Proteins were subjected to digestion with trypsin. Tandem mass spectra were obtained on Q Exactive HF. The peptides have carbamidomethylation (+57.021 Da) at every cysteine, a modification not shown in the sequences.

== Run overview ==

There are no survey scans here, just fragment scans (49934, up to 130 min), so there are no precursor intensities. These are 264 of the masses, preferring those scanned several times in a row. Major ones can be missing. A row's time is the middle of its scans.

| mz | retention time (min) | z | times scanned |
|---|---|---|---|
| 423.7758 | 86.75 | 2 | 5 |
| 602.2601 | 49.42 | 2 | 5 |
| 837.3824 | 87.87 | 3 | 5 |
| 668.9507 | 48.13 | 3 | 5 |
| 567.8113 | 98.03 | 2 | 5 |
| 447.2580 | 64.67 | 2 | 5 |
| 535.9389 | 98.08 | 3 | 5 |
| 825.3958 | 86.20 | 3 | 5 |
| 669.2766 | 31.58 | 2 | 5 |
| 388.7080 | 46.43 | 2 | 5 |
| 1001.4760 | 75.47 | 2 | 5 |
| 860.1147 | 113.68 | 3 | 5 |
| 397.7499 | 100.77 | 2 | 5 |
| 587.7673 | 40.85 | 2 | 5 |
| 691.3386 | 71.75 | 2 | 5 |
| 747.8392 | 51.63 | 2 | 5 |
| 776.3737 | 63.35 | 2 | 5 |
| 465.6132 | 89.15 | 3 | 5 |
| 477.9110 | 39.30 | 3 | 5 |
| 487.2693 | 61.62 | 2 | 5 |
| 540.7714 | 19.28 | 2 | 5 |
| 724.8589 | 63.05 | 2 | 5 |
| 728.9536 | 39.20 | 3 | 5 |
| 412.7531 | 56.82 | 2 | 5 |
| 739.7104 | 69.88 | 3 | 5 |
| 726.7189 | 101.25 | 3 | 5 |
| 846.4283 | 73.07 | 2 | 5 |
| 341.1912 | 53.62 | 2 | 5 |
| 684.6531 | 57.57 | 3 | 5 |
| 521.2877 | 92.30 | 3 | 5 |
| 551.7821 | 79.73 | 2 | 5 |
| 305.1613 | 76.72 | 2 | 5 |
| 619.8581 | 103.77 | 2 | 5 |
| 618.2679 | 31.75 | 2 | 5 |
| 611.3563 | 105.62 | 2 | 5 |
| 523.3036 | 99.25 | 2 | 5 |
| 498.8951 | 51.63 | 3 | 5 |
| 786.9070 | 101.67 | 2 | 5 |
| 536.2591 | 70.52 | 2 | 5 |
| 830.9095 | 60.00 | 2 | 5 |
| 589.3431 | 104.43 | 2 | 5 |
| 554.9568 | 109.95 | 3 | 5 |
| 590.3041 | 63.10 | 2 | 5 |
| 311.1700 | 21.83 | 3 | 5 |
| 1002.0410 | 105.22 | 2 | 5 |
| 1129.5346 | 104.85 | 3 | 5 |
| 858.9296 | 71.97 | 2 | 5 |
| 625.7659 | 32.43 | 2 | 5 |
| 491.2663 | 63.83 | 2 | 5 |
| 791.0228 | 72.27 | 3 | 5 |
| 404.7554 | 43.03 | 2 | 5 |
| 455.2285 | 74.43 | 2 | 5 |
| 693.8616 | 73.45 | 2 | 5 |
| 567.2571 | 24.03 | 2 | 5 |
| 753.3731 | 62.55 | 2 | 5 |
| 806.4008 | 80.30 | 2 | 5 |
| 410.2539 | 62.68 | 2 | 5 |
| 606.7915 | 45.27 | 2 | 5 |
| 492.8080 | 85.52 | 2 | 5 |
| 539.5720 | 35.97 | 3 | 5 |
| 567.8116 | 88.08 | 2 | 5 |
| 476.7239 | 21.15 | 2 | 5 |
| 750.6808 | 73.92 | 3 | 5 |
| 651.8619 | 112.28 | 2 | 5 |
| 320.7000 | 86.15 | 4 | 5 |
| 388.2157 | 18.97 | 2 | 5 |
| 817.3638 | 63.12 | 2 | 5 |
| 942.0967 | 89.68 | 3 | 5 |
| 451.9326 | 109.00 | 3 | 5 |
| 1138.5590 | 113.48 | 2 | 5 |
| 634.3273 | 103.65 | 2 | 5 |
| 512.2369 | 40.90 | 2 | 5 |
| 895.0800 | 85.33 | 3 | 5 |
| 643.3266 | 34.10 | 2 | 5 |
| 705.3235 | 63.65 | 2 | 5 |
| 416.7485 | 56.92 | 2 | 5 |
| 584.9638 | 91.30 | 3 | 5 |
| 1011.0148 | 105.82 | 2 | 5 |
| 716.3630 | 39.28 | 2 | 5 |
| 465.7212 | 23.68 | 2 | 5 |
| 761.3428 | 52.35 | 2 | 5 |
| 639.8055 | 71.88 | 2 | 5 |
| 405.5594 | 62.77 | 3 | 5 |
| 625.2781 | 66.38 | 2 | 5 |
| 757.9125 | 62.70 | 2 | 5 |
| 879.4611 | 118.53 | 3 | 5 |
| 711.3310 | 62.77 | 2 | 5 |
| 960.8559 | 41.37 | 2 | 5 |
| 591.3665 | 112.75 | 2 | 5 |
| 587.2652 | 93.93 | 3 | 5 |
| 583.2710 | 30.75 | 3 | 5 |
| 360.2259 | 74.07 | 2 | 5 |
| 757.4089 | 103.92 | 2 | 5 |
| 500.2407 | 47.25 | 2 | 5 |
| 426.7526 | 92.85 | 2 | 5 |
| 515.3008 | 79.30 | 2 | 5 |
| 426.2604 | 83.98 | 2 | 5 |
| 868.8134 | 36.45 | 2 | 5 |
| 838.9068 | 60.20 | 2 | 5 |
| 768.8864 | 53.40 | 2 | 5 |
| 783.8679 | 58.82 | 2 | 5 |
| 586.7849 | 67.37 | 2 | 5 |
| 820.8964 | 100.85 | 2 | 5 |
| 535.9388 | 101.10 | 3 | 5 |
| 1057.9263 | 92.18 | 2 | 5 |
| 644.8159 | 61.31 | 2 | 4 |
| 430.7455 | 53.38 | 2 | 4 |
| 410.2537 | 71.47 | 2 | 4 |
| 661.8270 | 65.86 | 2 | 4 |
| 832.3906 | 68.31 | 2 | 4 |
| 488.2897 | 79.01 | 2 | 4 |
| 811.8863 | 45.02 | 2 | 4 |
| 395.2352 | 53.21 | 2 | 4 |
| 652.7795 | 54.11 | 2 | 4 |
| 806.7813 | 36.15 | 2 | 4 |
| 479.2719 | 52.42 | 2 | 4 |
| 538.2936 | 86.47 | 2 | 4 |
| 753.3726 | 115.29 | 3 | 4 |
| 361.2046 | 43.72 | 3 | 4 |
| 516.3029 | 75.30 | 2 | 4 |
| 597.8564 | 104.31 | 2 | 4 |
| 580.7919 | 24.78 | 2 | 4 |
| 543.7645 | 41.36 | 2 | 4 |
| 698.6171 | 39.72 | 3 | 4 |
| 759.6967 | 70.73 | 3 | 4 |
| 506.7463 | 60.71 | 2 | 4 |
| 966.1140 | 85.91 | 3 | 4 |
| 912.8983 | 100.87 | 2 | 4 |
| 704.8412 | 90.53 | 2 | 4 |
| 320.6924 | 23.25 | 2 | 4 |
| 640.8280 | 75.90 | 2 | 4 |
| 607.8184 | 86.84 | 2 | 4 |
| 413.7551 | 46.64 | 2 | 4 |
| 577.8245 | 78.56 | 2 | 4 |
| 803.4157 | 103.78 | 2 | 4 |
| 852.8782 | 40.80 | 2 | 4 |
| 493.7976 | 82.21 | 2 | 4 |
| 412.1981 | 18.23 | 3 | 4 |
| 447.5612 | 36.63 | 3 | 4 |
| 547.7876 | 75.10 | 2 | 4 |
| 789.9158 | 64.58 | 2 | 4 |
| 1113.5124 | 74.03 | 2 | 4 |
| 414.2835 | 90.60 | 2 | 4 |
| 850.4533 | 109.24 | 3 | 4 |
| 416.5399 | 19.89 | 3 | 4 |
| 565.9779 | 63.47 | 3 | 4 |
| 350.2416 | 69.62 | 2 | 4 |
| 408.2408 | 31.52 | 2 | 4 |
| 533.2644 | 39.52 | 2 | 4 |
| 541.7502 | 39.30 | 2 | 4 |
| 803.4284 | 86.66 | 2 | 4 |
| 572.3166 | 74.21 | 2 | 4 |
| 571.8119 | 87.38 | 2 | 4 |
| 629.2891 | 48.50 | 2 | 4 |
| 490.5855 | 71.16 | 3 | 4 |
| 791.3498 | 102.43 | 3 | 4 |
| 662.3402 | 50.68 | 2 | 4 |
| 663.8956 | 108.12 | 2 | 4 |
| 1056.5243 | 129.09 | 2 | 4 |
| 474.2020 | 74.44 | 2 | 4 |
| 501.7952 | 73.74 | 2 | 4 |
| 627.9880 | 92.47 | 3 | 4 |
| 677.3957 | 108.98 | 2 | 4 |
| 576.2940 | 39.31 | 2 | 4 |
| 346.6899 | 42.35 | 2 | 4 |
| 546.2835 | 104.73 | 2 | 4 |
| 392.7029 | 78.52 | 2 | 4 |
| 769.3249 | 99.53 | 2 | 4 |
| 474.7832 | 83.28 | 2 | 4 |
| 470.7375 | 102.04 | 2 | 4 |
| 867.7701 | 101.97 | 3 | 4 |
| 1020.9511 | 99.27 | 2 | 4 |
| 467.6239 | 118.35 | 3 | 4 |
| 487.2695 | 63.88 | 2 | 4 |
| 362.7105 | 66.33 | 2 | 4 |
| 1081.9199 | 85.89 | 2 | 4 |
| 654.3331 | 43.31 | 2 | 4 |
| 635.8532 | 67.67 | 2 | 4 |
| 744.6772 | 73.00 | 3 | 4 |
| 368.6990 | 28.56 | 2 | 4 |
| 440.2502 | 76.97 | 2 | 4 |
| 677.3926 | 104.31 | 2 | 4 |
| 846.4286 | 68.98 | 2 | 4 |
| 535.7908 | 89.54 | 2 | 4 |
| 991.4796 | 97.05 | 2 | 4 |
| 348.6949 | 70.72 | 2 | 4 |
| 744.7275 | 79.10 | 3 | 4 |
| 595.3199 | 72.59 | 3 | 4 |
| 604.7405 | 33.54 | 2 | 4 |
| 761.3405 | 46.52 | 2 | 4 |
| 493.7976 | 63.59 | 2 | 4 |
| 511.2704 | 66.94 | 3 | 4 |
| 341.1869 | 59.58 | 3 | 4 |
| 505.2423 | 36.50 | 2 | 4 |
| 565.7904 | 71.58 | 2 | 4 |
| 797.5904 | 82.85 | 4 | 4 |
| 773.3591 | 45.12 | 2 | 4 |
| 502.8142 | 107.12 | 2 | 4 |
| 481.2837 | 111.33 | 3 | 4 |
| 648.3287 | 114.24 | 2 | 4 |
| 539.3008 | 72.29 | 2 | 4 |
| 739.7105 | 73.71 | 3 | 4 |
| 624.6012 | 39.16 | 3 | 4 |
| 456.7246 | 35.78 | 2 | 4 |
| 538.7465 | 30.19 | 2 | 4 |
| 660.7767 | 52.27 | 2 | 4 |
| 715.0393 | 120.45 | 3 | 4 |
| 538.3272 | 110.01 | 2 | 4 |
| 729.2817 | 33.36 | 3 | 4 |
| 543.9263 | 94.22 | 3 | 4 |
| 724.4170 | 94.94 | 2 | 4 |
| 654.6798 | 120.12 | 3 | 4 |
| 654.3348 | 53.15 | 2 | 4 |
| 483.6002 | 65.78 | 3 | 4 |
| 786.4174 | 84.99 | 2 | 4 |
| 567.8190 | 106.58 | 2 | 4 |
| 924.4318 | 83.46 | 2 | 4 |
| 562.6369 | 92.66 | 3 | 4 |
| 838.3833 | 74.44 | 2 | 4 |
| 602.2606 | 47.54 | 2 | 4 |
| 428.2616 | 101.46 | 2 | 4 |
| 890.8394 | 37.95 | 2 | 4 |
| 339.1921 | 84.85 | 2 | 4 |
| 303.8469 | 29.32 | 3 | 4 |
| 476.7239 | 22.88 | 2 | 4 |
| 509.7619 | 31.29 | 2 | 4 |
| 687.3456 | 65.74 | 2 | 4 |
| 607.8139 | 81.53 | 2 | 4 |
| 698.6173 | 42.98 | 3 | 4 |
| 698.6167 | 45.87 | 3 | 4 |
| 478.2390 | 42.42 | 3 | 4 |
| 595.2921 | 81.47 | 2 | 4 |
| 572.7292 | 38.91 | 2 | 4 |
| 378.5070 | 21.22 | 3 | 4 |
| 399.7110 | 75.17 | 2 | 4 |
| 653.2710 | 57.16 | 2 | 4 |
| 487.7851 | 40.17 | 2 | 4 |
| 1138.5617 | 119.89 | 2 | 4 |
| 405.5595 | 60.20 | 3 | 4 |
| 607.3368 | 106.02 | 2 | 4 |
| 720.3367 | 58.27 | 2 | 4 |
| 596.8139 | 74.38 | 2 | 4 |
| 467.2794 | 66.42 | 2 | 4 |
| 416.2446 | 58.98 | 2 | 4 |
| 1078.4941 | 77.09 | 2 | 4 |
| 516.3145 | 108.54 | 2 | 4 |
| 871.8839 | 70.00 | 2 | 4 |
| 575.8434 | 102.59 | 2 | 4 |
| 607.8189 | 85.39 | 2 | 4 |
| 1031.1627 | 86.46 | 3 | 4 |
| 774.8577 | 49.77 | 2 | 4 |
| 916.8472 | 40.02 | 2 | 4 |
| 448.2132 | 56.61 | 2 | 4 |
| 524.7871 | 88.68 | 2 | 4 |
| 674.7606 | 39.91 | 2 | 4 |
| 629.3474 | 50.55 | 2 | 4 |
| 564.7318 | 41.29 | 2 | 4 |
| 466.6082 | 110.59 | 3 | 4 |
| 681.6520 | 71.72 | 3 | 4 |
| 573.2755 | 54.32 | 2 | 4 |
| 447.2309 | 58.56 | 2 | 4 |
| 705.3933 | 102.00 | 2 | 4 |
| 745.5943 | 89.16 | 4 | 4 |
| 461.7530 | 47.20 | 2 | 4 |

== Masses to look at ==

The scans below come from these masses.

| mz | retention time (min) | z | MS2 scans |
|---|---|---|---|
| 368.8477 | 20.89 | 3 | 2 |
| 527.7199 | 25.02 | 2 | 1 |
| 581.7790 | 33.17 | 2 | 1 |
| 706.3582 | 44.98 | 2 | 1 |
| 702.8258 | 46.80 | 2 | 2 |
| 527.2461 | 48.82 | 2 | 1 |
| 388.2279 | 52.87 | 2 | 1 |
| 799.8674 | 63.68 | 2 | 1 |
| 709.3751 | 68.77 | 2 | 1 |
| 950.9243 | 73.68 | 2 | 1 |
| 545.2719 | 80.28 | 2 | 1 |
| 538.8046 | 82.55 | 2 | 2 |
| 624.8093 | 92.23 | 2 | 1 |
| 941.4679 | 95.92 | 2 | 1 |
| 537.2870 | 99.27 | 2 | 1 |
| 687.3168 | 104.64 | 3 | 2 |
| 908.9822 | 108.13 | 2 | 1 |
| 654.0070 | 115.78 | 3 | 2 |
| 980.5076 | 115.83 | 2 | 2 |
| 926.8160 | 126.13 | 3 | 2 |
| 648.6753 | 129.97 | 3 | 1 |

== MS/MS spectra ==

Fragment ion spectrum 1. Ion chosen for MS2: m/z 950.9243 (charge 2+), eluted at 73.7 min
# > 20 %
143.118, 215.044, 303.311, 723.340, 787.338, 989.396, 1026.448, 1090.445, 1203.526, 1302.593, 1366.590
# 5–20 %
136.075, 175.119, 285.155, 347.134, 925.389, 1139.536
Peak identities:
175.119: y1+ +R
787.338: y7+
989.396: y9+ +SD
1090.445: y10+ +T
1203.526: y11+ +L
1366.590: y12+ +Y
285.155: b3+ +GIN
723.340: y7-CH4SO+
1026.448: y10-CH4SO+
1139.536: y11-CH4SO+
1302.593: y12-CH4SO+
143.118: a2+
136.075: Y immonium
ID: GINSYYLTSDGGTM[Oxidation]SYR (90%)

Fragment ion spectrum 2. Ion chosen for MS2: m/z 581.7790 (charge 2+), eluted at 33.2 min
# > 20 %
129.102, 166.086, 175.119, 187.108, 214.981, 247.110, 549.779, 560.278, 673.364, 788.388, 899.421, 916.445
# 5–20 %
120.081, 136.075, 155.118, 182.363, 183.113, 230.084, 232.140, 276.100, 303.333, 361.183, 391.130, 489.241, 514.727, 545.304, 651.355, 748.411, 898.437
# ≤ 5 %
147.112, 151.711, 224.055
Peak identities:
175.119: y1+ +R
232.140: y2+ +G
361.183: y3+ +E
489.241: y4+ +Q
560.278: y5+ +A
673.364: y6+ +L
788.388: y7+ +D
916.445: y8+ +Q
247.110: b2+ +VM[Oxidation]
898.437: y8-H2O+
899.421: y8-NH3+
183.113: b2-CH4SO+
549.779: prec-CH4SO++
276.100: int(M[Oxidation]Q)
391.130: int(M[Oxidation]QD)
ID: VM[Oxidation]QDLAQEGR (99%)

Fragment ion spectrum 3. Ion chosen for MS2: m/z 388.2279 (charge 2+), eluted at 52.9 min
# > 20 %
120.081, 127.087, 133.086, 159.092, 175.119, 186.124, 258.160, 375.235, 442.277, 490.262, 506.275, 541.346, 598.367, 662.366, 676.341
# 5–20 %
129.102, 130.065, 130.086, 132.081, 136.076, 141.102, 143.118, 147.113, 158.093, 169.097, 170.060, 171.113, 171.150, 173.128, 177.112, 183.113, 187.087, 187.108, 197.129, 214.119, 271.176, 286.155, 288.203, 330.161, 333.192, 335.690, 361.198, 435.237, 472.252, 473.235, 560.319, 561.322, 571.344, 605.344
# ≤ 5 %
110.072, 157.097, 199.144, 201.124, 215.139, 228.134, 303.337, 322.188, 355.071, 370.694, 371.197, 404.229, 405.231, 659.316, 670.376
Peak identities:
175.119: y1+ +R
288.203: y2+ +L
435.237: y3+ +M[Oxidation]
506.275: y4+ +A
605.344: y5+ +V
662.366: y6+ +G
171.113: b2+ +IG
158.093: y1-NH3+
271.176: y2-NH3+
442.277: y4-CH4SO+
541.346: y5-CH4SO+
598.367: y6-CH4SO+
143.118: a2+
228.134: int(GVA)
ID: IGVAM[Oxidation]LR (98%)

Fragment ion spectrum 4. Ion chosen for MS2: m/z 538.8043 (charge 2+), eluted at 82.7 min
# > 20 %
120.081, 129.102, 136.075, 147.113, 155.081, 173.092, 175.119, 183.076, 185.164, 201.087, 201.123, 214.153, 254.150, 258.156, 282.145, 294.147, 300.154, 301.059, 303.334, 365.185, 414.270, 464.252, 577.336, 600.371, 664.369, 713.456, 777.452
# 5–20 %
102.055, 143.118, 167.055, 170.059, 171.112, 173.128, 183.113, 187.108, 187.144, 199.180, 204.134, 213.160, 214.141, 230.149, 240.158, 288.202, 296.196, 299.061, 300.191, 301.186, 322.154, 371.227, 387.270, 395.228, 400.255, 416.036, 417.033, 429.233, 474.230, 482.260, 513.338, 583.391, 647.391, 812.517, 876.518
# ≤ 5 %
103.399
Peak identities:
147.113: y1+ +K
294.147: y2+ +M[Oxidation]
365.185: y3+ +A
464.252: y4+ +V
577.336: y5+ +L
664.369: y6+ +S
777.452: y7+ +L
876.518: y8+ +V
201.087: b2+ +EA
300.154: b3+ +V
129.102: y1-H2O+
230.149: y2-CH4SO+
301.186: y3-CH4SO+
400.255: y4-CH4SO+
513.338: y5-CH4SO+
600.371: y6-CH4SO+
713.456: y7-CH4SO+
812.517: y8-CH4SO+
183.076: b2-H2O+
282.145: b3-H2O+
395.228: b4-H2O+
482.260: b5-H2O+
102.055: a1+
173.092: a2+
143.118: int(AV-CO)
171.112: int(AV)
173.128: int(LS-CO)
183.113: int(LS-H2O)
185.164: int(VL-CO)
201.123: int(LS)
213.160: int(VL)
300.191: int(VLS)
371.227: int(AVLS)
ID: EAVLSLVAM[Oxidation]K (99%)

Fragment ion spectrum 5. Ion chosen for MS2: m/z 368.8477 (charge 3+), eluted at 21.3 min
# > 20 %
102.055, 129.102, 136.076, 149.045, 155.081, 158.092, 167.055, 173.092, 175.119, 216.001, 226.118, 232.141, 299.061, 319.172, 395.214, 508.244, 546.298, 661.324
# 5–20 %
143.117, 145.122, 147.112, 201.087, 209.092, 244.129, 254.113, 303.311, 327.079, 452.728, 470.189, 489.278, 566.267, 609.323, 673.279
Peak identities:
175.119: y1+ +R
232.141: y2+ +G
319.172: y3+ +S
489.278: y5+ +GL
546.298: y6+ +G
661.324: y7+ +D
395.214: y8++ +K
452.728: y9++ +D
201.087: b2+ +AE
673.279: b7+
158.092: y1-NH3+
508.244: y10-H2O++
173.092: a2+
244.129: int(DK)
102.055: E immonium
ID: AEDKDGGLSGR (99%)

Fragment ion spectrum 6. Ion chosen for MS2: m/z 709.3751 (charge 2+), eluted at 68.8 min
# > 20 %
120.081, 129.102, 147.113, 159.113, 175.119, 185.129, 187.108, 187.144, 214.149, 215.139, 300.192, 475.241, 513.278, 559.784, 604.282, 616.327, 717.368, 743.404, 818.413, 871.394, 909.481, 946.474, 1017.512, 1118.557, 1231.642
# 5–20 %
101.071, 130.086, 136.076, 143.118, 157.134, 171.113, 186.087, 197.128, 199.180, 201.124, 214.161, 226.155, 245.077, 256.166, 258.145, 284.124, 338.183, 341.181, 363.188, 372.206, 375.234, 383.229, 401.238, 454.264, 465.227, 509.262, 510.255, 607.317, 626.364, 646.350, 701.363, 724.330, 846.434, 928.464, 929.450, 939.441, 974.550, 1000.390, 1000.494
Peak identities:
175.119: y1+ +R
338.183: y2+ +Y
475.241: y3+ +H
604.282: y4+ +E
717.368: y5+ +I
818.413: y6+ +T
946.474: y7+ +Q
1017.512: y8+ +A
509.262: y8++
1118.557: y9+ +T
559.784: y9++
1231.642: y10+ +L
616.327: y10++
187.108: b2+ +SV
300.192: b3+ +L
401.238: b4+ +T
928.464: y7-H2O+
929.450: y7-NH3+
465.227: y7-NH3++
1000.494: y8-NH3+
607.317: y10-H2O++
383.229: b4-H2O+
454.264: b5-H2O+
159.113: a2+
187.144: int(LT-CO)
197.128: int(LT-H2O)
215.139: int(LT)
101.071: Q immonium
136.076: Y immonium
ID: SVLTAQTIEHYR (99%)

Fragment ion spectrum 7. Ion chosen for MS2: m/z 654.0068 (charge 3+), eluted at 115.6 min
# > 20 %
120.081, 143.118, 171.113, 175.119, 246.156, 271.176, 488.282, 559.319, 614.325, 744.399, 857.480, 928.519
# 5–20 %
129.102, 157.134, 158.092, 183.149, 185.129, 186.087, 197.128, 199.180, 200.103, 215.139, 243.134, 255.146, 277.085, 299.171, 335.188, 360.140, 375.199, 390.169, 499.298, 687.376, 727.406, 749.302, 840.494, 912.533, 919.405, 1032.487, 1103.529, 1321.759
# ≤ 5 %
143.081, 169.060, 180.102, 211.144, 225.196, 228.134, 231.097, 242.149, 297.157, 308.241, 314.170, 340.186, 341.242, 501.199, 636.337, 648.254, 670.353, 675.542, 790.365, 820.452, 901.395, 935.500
Peak identities:
175.119: y1+ +R
246.156: y2+ +A
375.199: y3+ +E
488.282: y4+ +L
559.319: y5+ +A
687.376: y6+ +Q
744.399: y7+ +G
857.480: y8+ +L
928.519: y9+ +A
171.113: b2+ +GI
790.365: b7+
919.405: b8+ +E
1032.487: b9+ +I
1103.529: b10+ +A
158.092: y1-NH3+
670.353: y6-NH3+
335.188: y6-H2O++
901.395: b8-H2O+
143.118: a2+
157.134: int(IA-CO)
185.129: int(IA)
186.087: int(GQ)
197.128: int(IT-H2O)
200.103: int(QA)
215.139: int(IT)
231.097: int(TE)
242.149: int(ALG)
243.134: int(EI)
277.085: int(M[Oxidation]E)
299.171: int(LGQ)
314.170: int(EIA)
360.140: int(TEE)
390.169: int(EIM[Oxidation])
ID: GITEEIM[Oxidation]EIALGQALEAR (99%)

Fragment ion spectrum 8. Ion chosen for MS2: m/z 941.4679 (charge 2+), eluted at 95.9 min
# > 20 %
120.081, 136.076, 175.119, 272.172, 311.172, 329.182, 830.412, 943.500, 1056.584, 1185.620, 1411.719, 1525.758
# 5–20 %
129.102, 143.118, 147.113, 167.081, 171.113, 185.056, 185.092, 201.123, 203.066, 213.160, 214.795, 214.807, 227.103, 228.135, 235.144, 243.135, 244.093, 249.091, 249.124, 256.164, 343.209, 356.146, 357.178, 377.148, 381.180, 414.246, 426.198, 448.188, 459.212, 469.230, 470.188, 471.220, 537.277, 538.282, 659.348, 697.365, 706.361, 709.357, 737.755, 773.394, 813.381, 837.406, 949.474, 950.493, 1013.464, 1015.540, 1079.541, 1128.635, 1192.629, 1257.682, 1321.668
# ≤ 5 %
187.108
Peak identities:
175.119: y1+ +R
272.172: y2+ +P
343.209: y3+ +A
414.246: y4+ +A
659.348: y7+ +SSA
773.394: y8+ +N
830.412: y9+ +G
943.500: y10+ +L
1056.584: y11+ +L
1185.620: y12+ +E
1411.719: y14+ +PE
706.361: y14++
1525.758: y15+ +N
244.093: b3+ +ADG
357.178: b4+ +I
471.220: b5+ +N
813.381: y9-NH3+
697.365: y14-H2O++
329.182: a4+
143.118: int(GI-CO)
171.113: int(GI)
227.103: int(PE)
228.135: int(IN)
243.135: int(EL)
311.172: int(AAAP)
356.146: int(PEE)
469.230: int(PEEL)
470.188: int(NPEE)
ID: ADGINPEELLGNSSAAAPR (99%)

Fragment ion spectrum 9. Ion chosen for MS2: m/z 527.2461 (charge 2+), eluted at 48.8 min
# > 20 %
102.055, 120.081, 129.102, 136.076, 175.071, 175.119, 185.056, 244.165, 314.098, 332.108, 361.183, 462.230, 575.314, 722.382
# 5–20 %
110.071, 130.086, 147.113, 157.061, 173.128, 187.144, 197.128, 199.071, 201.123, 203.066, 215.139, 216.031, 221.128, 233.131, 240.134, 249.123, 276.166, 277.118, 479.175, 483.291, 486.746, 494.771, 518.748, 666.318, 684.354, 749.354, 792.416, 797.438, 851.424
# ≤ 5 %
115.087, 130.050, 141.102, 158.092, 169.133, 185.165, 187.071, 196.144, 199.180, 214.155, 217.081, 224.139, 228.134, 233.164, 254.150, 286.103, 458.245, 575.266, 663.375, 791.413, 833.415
Peak identities:
175.119: y1+ +R
361.183: y3+ +GE
462.230: y4+ +T
575.314: y5+ +I
722.382: y6+ +F
851.424: y7+ +E
203.066: b2+ +DS
332.108: b3+ +E
479.175: b4+ +F
158.092: y1-NH3+
833.415: y7-H2O+
185.056: b2-H2O+
314.098: b3-H2O+
175.071: a2+
187.071: int(GE)
187.144: int(IT-CO)
197.128: int(IT-H2O)
199.071: int(SE-H2O)
215.139: int(IT)
217.081: int(SE)
249.123: int(EF-CO)
277.118: int(EF)
102.055: E immonium
120.081: F immonium
ID: DSEFITGER (99%)

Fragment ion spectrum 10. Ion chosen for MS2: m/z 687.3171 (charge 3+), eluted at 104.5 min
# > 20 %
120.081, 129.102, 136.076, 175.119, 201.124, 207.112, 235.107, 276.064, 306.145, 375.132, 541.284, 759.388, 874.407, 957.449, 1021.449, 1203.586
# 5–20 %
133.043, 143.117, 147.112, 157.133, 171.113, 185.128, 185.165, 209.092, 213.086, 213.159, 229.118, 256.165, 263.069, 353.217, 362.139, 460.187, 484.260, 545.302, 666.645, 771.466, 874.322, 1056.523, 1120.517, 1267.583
Peak identities:
175.119: y1+ +R
484.260: y4+ +TAH
541.284: y5+ +G
759.388: y7+ +AF
874.407: y8+ +D
1021.449: y9+ +M[Oxidation]
1120.517: y10+ +V
1267.583: y11+ +F
235.107: b2+ +YA
306.145: b3+ +A
957.449: y9-CH4SO+
1056.523: y10-CH4SO+
1203.586: y11-CH4SO+
207.112: a2+
157.133: int(AL-CO)
185.128: int(AL)
256.165: int(AAL)
263.069: int(M[Oxidation]D)
276.064: int(CD)
362.139: int(VM[Oxidation]D)
375.132: int(CDV)
460.187: int(ALCD)
120.081: F immonium
133.043: C(cam) immonium
136.076: Y immonium
ID: YAALCDVFVM[Oxidation]DAFGTAHR (99%)

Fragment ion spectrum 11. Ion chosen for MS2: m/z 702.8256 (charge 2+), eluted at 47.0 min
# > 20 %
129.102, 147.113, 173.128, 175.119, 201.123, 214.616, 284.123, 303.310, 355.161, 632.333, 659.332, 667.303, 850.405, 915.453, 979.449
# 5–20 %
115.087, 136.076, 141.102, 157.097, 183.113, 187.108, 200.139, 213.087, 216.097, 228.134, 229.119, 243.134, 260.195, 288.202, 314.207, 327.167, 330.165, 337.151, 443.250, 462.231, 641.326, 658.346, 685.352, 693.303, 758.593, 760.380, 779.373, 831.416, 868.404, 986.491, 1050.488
Peak identities:
175.119: y1+ +R
462.231: y4+ +TAD
632.333: y6+ +GI
779.373: y7+ +M[Oxidation]
850.405: y8+ +A
979.449: y9+ +E
1050.488: y10+ +A
667.303: y13++ +PDA
284.123: b3+ +APD
355.161: b4+ +A
915.453: y9-CH4SO+
986.491: y10-CH4SO+
337.151: b4-H2O+
141.102: a2+
327.167: a4+
ID: APDAAEAM[Oxidation]GITADR (99%)

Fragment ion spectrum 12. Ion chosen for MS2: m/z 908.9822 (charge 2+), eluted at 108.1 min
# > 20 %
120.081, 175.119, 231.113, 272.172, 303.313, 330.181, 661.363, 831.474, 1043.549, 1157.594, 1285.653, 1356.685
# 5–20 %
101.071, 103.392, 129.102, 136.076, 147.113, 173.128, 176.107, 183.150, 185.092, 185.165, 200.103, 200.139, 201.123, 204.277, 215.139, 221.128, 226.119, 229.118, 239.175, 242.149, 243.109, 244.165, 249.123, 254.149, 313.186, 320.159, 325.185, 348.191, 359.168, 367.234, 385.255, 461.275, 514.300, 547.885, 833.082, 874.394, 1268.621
Peak identities:
175.119: y1+ +R
272.172: y2+ +P
385.255: y3+ +I
1043.549: y9+
1157.594: y10+ +N
1285.653: y11+ +Q
1356.685: y12+ +A
249.123: b2+ +FT
348.191: b3+ +V
461.275: b4+ +L
1268.621: y11-NH3+
231.113: b2-H2O+
330.181: b3-H2O+
514.300: b5-H2O+
221.128: a2+
173.128: int(TV-CO)
200.103: int(AQ)
201.123: int(TV)
229.118: int(DI)
243.109: int(QN)
313.186: int(LAQ)
101.071: Q immonium
120.081: F immonium
ID: FTVLAQNPEGIFDIPR (99%)

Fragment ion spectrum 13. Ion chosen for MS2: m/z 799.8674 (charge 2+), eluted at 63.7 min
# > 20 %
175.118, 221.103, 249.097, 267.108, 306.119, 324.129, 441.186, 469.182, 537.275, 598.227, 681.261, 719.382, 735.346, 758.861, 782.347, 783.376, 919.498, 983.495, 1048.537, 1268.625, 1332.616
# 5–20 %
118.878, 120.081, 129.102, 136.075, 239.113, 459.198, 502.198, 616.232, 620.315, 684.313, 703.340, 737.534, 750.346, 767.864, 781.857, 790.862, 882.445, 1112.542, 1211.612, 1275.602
Peak identities:
175.118: y1+ +R
537.275: y5+
684.313: y6+ +M[Oxidation]
783.376: y7+ +V
882.445: y8+ +V
983.495: y9+ +T
1112.542: y10+ +E
1275.602: y11+ +Y
1332.616: y12+ +G
735.346: y13++ +H
267.108: b2+ +EH
324.129: b3+ +G
616.232: b5+ +YE
620.315: y6-CH4SO+
719.382: y7-CH4SO+
919.498: y9-CH4SO+
1048.537: y10-CH4SO+
1268.625: y12-CH4SO+
703.340: y13-CH4SO++
249.097: b2-H2O+
306.119: b3-H2O+
469.182: b4-H2O+
598.227: b5-H2O+
239.113: a2+
767.864: prec-CH4SO++
790.862: prec-H2O++
120.081: F immonium
136.075: Y immonium
ID: EHGYETVVM[Oxidation]GASFR (99%)

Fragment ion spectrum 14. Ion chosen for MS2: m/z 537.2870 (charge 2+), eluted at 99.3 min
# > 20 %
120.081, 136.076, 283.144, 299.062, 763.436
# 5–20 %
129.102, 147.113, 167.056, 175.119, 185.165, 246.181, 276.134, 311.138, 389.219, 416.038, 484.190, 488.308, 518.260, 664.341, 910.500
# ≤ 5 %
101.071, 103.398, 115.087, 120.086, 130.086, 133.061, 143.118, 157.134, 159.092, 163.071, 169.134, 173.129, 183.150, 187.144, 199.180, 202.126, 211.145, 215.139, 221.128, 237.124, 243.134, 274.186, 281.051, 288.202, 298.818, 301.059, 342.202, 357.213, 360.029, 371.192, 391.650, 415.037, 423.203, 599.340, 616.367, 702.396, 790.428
Peak identities:
147.113: y1+ +K
246.181: y2+ +V
488.308: y4+ +LE
616.367: y5+ +Q
763.436: y6+ +F
910.500: y7+ +F
311.138: b2+ +YF
129.102: y1-H2O+
130.086: y1-NH3+
357.213: y3-H2O+
599.340: y5-NH3+
283.144: a2+
215.139: int(LE-CO)
243.134: int(LE)
276.134: int(FQ)
342.202: int(LEV)
371.192: int(QLE)
389.219: int(FQL)
423.203: int(FFQ)
518.260: int(FQLE)
101.071: Q immonium
120.081: F immonium
136.076: Y immonium
ID: YFFQLEVK (99%)

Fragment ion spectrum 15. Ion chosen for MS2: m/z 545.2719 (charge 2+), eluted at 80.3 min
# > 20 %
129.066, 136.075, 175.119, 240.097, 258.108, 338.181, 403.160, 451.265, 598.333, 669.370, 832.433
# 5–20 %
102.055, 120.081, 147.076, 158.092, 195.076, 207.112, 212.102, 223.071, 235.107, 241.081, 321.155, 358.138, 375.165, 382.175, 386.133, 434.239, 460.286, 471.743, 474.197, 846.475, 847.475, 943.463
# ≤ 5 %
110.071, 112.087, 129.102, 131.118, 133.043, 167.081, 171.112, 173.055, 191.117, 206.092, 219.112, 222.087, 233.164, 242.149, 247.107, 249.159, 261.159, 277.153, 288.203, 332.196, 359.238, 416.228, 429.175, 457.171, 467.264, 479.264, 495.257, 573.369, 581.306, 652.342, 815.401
Peak identities:
175.119: y1+ +R
338.181: y2+ +Y
451.265: y3+ +L
598.333: y4+ +F
669.370: y5+ +A
832.433: y6+ +Y
258.108: b2+ +EQ
158.092: y1-NH3+
321.155: y2-NH3+
434.239: y3-NH3+
581.306: y4-NH3+
652.342: y5-NH3+
815.401: y6-NH3+
943.463: y7-NH3+
240.097: b2-H2O+
241.081: b2-NH3+
403.160: b3-H2O+
474.197: b4-H2O+
102.055: a1+
191.117: int(AF-CO)
207.112: int(YA-CO)
219.112: int(AF)
233.164: int(FL-CO)
235.107: int(YA)
249.159: int(LY-CO)
261.159: int(FL)
277.153: int(LY)
332.196: int(AFL)
382.175: int(YAF)
495.257: int(YAFL)
112.087: R-NH3 immonium
120.081: F immonium
136.075: Y immonium
ID: EQYAFLYR (99%)

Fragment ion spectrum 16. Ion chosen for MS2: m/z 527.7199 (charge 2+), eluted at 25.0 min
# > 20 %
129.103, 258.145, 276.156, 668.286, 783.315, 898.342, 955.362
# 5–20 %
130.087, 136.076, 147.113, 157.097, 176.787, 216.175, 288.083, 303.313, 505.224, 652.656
Peak identities:
147.113: y1+ +K
276.156: y2+ +E
505.224: y4+ +ND
668.286: y5+ +Y
783.315: y6+ +D
898.342: y7+ +D
955.362: y8+ +G
157.097: b2+ +VG
130.087: y1-NH3+
258.145: y2-H2O+
129.103: a2+
288.083: int(GDD)
136.076: Y immonium
ID: VGDDYNDEK (99%)

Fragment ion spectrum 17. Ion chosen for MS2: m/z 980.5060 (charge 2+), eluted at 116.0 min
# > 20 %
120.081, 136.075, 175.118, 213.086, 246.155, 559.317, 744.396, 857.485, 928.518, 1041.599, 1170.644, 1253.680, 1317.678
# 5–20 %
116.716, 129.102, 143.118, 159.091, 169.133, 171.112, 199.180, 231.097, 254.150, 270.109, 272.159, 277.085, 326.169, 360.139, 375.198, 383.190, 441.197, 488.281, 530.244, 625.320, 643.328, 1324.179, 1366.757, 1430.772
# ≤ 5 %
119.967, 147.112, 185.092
The same neutral mass as scan 7, in a different charge state and at about the same time. Shared peaks include that scan's y1+, y2+, y3+, y4+, y5+, y7+, y8+ and y9+.
Peak identities:
175.118: y1+ +R
246.155: y2+ +A
375.198: y3+ +E
488.281: y4+ +L
559.317: y5+ +A
744.396: y7+ +GQ
857.485: y8+ +L
928.518: y9+ +A
1041.599: y10+ +I
1170.644: y11+ +E
1317.678: y12+ +M[Oxidation]
1430.772: y13+ +I
171.112: b2+ +GI
272.159: b3+ +T
530.244: b5+ +EE
643.328: b6+ +I
1253.680: y12-CH4SO+
1366.757: y13-CH4SO+
254.150: b3-H2O+
383.190: b4-H2O+
625.320: b6-H2O+
143.118: a2+
213.086: int(TE-H2O)
231.097: int(TE)
277.085: int(M[Oxidation]E)
360.139: int(TEE)
ID: GITEEIM[Oxidation]EIALGQALEAR (99%)

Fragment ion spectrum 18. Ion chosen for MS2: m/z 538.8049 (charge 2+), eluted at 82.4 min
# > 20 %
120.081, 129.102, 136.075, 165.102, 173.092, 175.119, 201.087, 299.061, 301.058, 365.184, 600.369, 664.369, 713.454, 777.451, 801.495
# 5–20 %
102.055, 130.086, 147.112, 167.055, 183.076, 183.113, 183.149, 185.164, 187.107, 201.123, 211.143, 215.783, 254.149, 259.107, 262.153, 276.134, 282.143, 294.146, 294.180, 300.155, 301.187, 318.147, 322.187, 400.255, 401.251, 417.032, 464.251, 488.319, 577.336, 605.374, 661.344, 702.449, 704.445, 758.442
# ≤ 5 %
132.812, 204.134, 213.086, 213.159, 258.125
Same precursor as scan 4 and at about the same time. The peaks in common include that scan's b3+, y1+, y2+, y3+, y4+, y5+, y6+ and y7+.
Peak identities:
147.112: y1+ +K
294.146: y2+ +M[Oxidation]
365.184: y3+ +A
464.251: y4+ +V
577.336: y5+ +L
664.369: y6+ +S
777.451: y7+ +L
201.087: b2+ +EA
300.155: b3+ +V
129.102: y1-H2O+
130.086: y1-NH3+
276.134: y2-H2O+
301.187: y3-CH4SO+
400.255: y4-CH4SO+
600.369: y6-CH4SO+
713.454: y7-CH4SO+
183.076: b2-H2O+
282.143: b3-H2O+
102.055: a1+
173.092: a2+
318.147: int(VAM[Oxidation])
ID: EAVLSLVAM[Oxidation]K (99%)

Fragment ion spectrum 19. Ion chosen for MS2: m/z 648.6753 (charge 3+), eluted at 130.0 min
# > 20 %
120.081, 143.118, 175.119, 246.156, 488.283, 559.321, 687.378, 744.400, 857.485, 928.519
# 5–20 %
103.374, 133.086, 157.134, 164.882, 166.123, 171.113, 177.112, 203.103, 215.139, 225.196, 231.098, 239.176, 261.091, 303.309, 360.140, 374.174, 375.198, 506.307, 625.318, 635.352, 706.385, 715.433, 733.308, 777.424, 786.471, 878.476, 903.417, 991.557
Relative to scan 17, this peptide measures about 15.99 Da lighter. Shared peaks include that scan's y1+, y2+, y3+, y4+, y5+, y7+, y8+ and y9+.
Peak identities:
175.119: y1+ +R
246.156: y2+ +A
375.198: y3+ +E
488.283: y4+ +L
559.321: y5+ +A
687.378: y6+ +Q
744.400: y7+ +G
857.485: y8+ +L
928.519: y9+ +A
171.113: b2+ +GI
903.417: b8+
625.318: b6-H2O+
143.118: a2+
203.103: int(TE-CO)
215.139: int(IT)
231.098: int(TE)
261.091: int(ME)
360.140: int(TEE)
374.174: int(EIM)
ID: GITEEIMEIALGQALEAR (99%)

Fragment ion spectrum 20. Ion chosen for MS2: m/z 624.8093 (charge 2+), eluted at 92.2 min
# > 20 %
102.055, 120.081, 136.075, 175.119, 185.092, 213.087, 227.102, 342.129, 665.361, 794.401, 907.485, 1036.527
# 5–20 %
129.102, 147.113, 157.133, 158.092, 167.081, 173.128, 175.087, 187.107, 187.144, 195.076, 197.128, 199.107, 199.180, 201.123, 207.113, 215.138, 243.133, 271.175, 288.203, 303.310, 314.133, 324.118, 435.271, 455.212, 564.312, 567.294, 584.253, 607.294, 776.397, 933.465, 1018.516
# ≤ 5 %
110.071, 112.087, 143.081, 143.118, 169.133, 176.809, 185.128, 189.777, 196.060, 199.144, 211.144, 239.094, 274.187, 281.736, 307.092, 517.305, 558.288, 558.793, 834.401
Peak identities:
175.119: y1+ +R
288.203: y2+ +L
435.271: y3+ +F
564.312: y4+ +E
665.361: y5+ +T
794.401: y6+ +E
907.485: y7+ +L
1036.527: y8+ +E
567.294: y9++ +P
213.087: b2+ +DP
342.129: b3+ +E
455.212: b4+ +L
584.253: b5+ +E
158.092: y1-NH3+
271.175: y2-NH3+
776.397: y6-H2O+
1018.516: y8-H2O+
558.288: y9-H2O++
195.076: b2-H2O+
324.118: b3-H2O+
185.092: a2+
314.133: a3+
199.107: int(PE-CO)
215.138: int(EL-CO)
227.102: int(PE)
243.133: int(EL)
102.055: E immonium
112.087: R-NH3 immonium
120.081: F immonium
558.793: y9-H2O++ isotope
ID: DPELETEFLR (99%)

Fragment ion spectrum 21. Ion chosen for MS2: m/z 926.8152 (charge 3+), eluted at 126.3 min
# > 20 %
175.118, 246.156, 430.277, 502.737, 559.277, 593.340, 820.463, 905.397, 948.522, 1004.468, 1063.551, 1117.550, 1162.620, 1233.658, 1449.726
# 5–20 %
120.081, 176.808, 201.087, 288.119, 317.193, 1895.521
Peak identities:
175.118: y1+ +R
246.156: y2+ +A
317.193: y3+ +A
430.277: y4+ +L
593.340: y5+ +Y
820.463: y7+ +NL
948.522: y8+ +Q
1063.551: y9+ +D
1162.620: y10+ +V
1233.658: y11+ +A
1449.726: y13+ +SE
905.397: b8+
1004.468: b9+ +V
1117.550: b10+ +L
201.087: int(EA)
288.119: int(SEA)
ID: LNNM[Oxidation]SLTDVLIVSEAVDQNLYLAAR (99%)

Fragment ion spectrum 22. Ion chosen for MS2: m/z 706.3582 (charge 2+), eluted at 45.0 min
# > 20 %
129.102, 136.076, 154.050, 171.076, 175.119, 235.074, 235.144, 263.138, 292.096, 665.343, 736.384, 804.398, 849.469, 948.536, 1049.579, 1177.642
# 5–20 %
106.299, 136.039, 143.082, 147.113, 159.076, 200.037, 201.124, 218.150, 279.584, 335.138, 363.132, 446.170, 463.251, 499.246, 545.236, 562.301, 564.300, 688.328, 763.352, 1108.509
Peak identities:
147.113: y1+ +K
218.150: y2+ +A
463.251: y5+ +SSA
564.300: y6+ +T
665.343: y7+ +T
736.384: y8+ +A
849.469: y9+ +I
948.536: y10+ +V
1049.579: y11+ +T
1177.642: y13+ +GA
235.074: b2+ +SM[Oxidation]
292.096: b3+ +G
363.132: b4+ +A
129.102: y1-H2O+
201.124: y2-NH3+
171.076: b2-CH4SO+
446.170: b5-H2O+
545.236: b6-H2O+
335.138: a4+
143.082: int(AA)
159.076: int(SA)
ID: SM[Oxidation]GATVIATTSSAAK (99%)

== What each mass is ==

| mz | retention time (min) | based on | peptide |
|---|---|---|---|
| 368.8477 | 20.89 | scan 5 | AEDKDGGLSGR |
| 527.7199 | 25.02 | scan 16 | VGDDYNDEK |
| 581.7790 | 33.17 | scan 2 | VM[Oxidation]QDLAQEGR |
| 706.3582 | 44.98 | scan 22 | SM[Oxidation]GATVIATTSSAAK |
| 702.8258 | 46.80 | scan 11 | APDAAEAM[Oxidation]GITADR |
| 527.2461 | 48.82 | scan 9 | DSEFITGER |
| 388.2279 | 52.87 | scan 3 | IGVAM[Oxidation]LR |
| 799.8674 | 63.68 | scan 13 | EHGYETVVM[Oxidation]GASFR |
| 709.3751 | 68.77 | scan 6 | SVLTAQTIEHYR |
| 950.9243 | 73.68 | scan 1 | GINSYYLTSDGGTM[Oxidation]SYR |
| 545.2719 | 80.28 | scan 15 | EQYAFLYR |
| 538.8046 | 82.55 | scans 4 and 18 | EAVLSLVAM[Oxidation]K |
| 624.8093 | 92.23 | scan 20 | DPELETEFLR |
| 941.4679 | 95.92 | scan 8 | ADGINPEELLGNSSAAAPR |
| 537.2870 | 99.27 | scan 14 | YFFQLEVK |
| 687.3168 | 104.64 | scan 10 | YAALCDVFVM[Oxidation]DAFGTAHR |
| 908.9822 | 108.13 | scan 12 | FTVLAQNPEGIFDIPR |
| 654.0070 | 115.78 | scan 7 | GITEEIM[Oxidation]EIALGQALEAR |
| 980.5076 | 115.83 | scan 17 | GITEEIM[Oxidation]EIALGQALEAR |
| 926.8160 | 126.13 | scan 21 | LNNM[Oxidation]SLTDVLIVSEAVDQNLYLAAR |
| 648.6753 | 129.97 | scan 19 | GITEEIMEIALGQALEAR |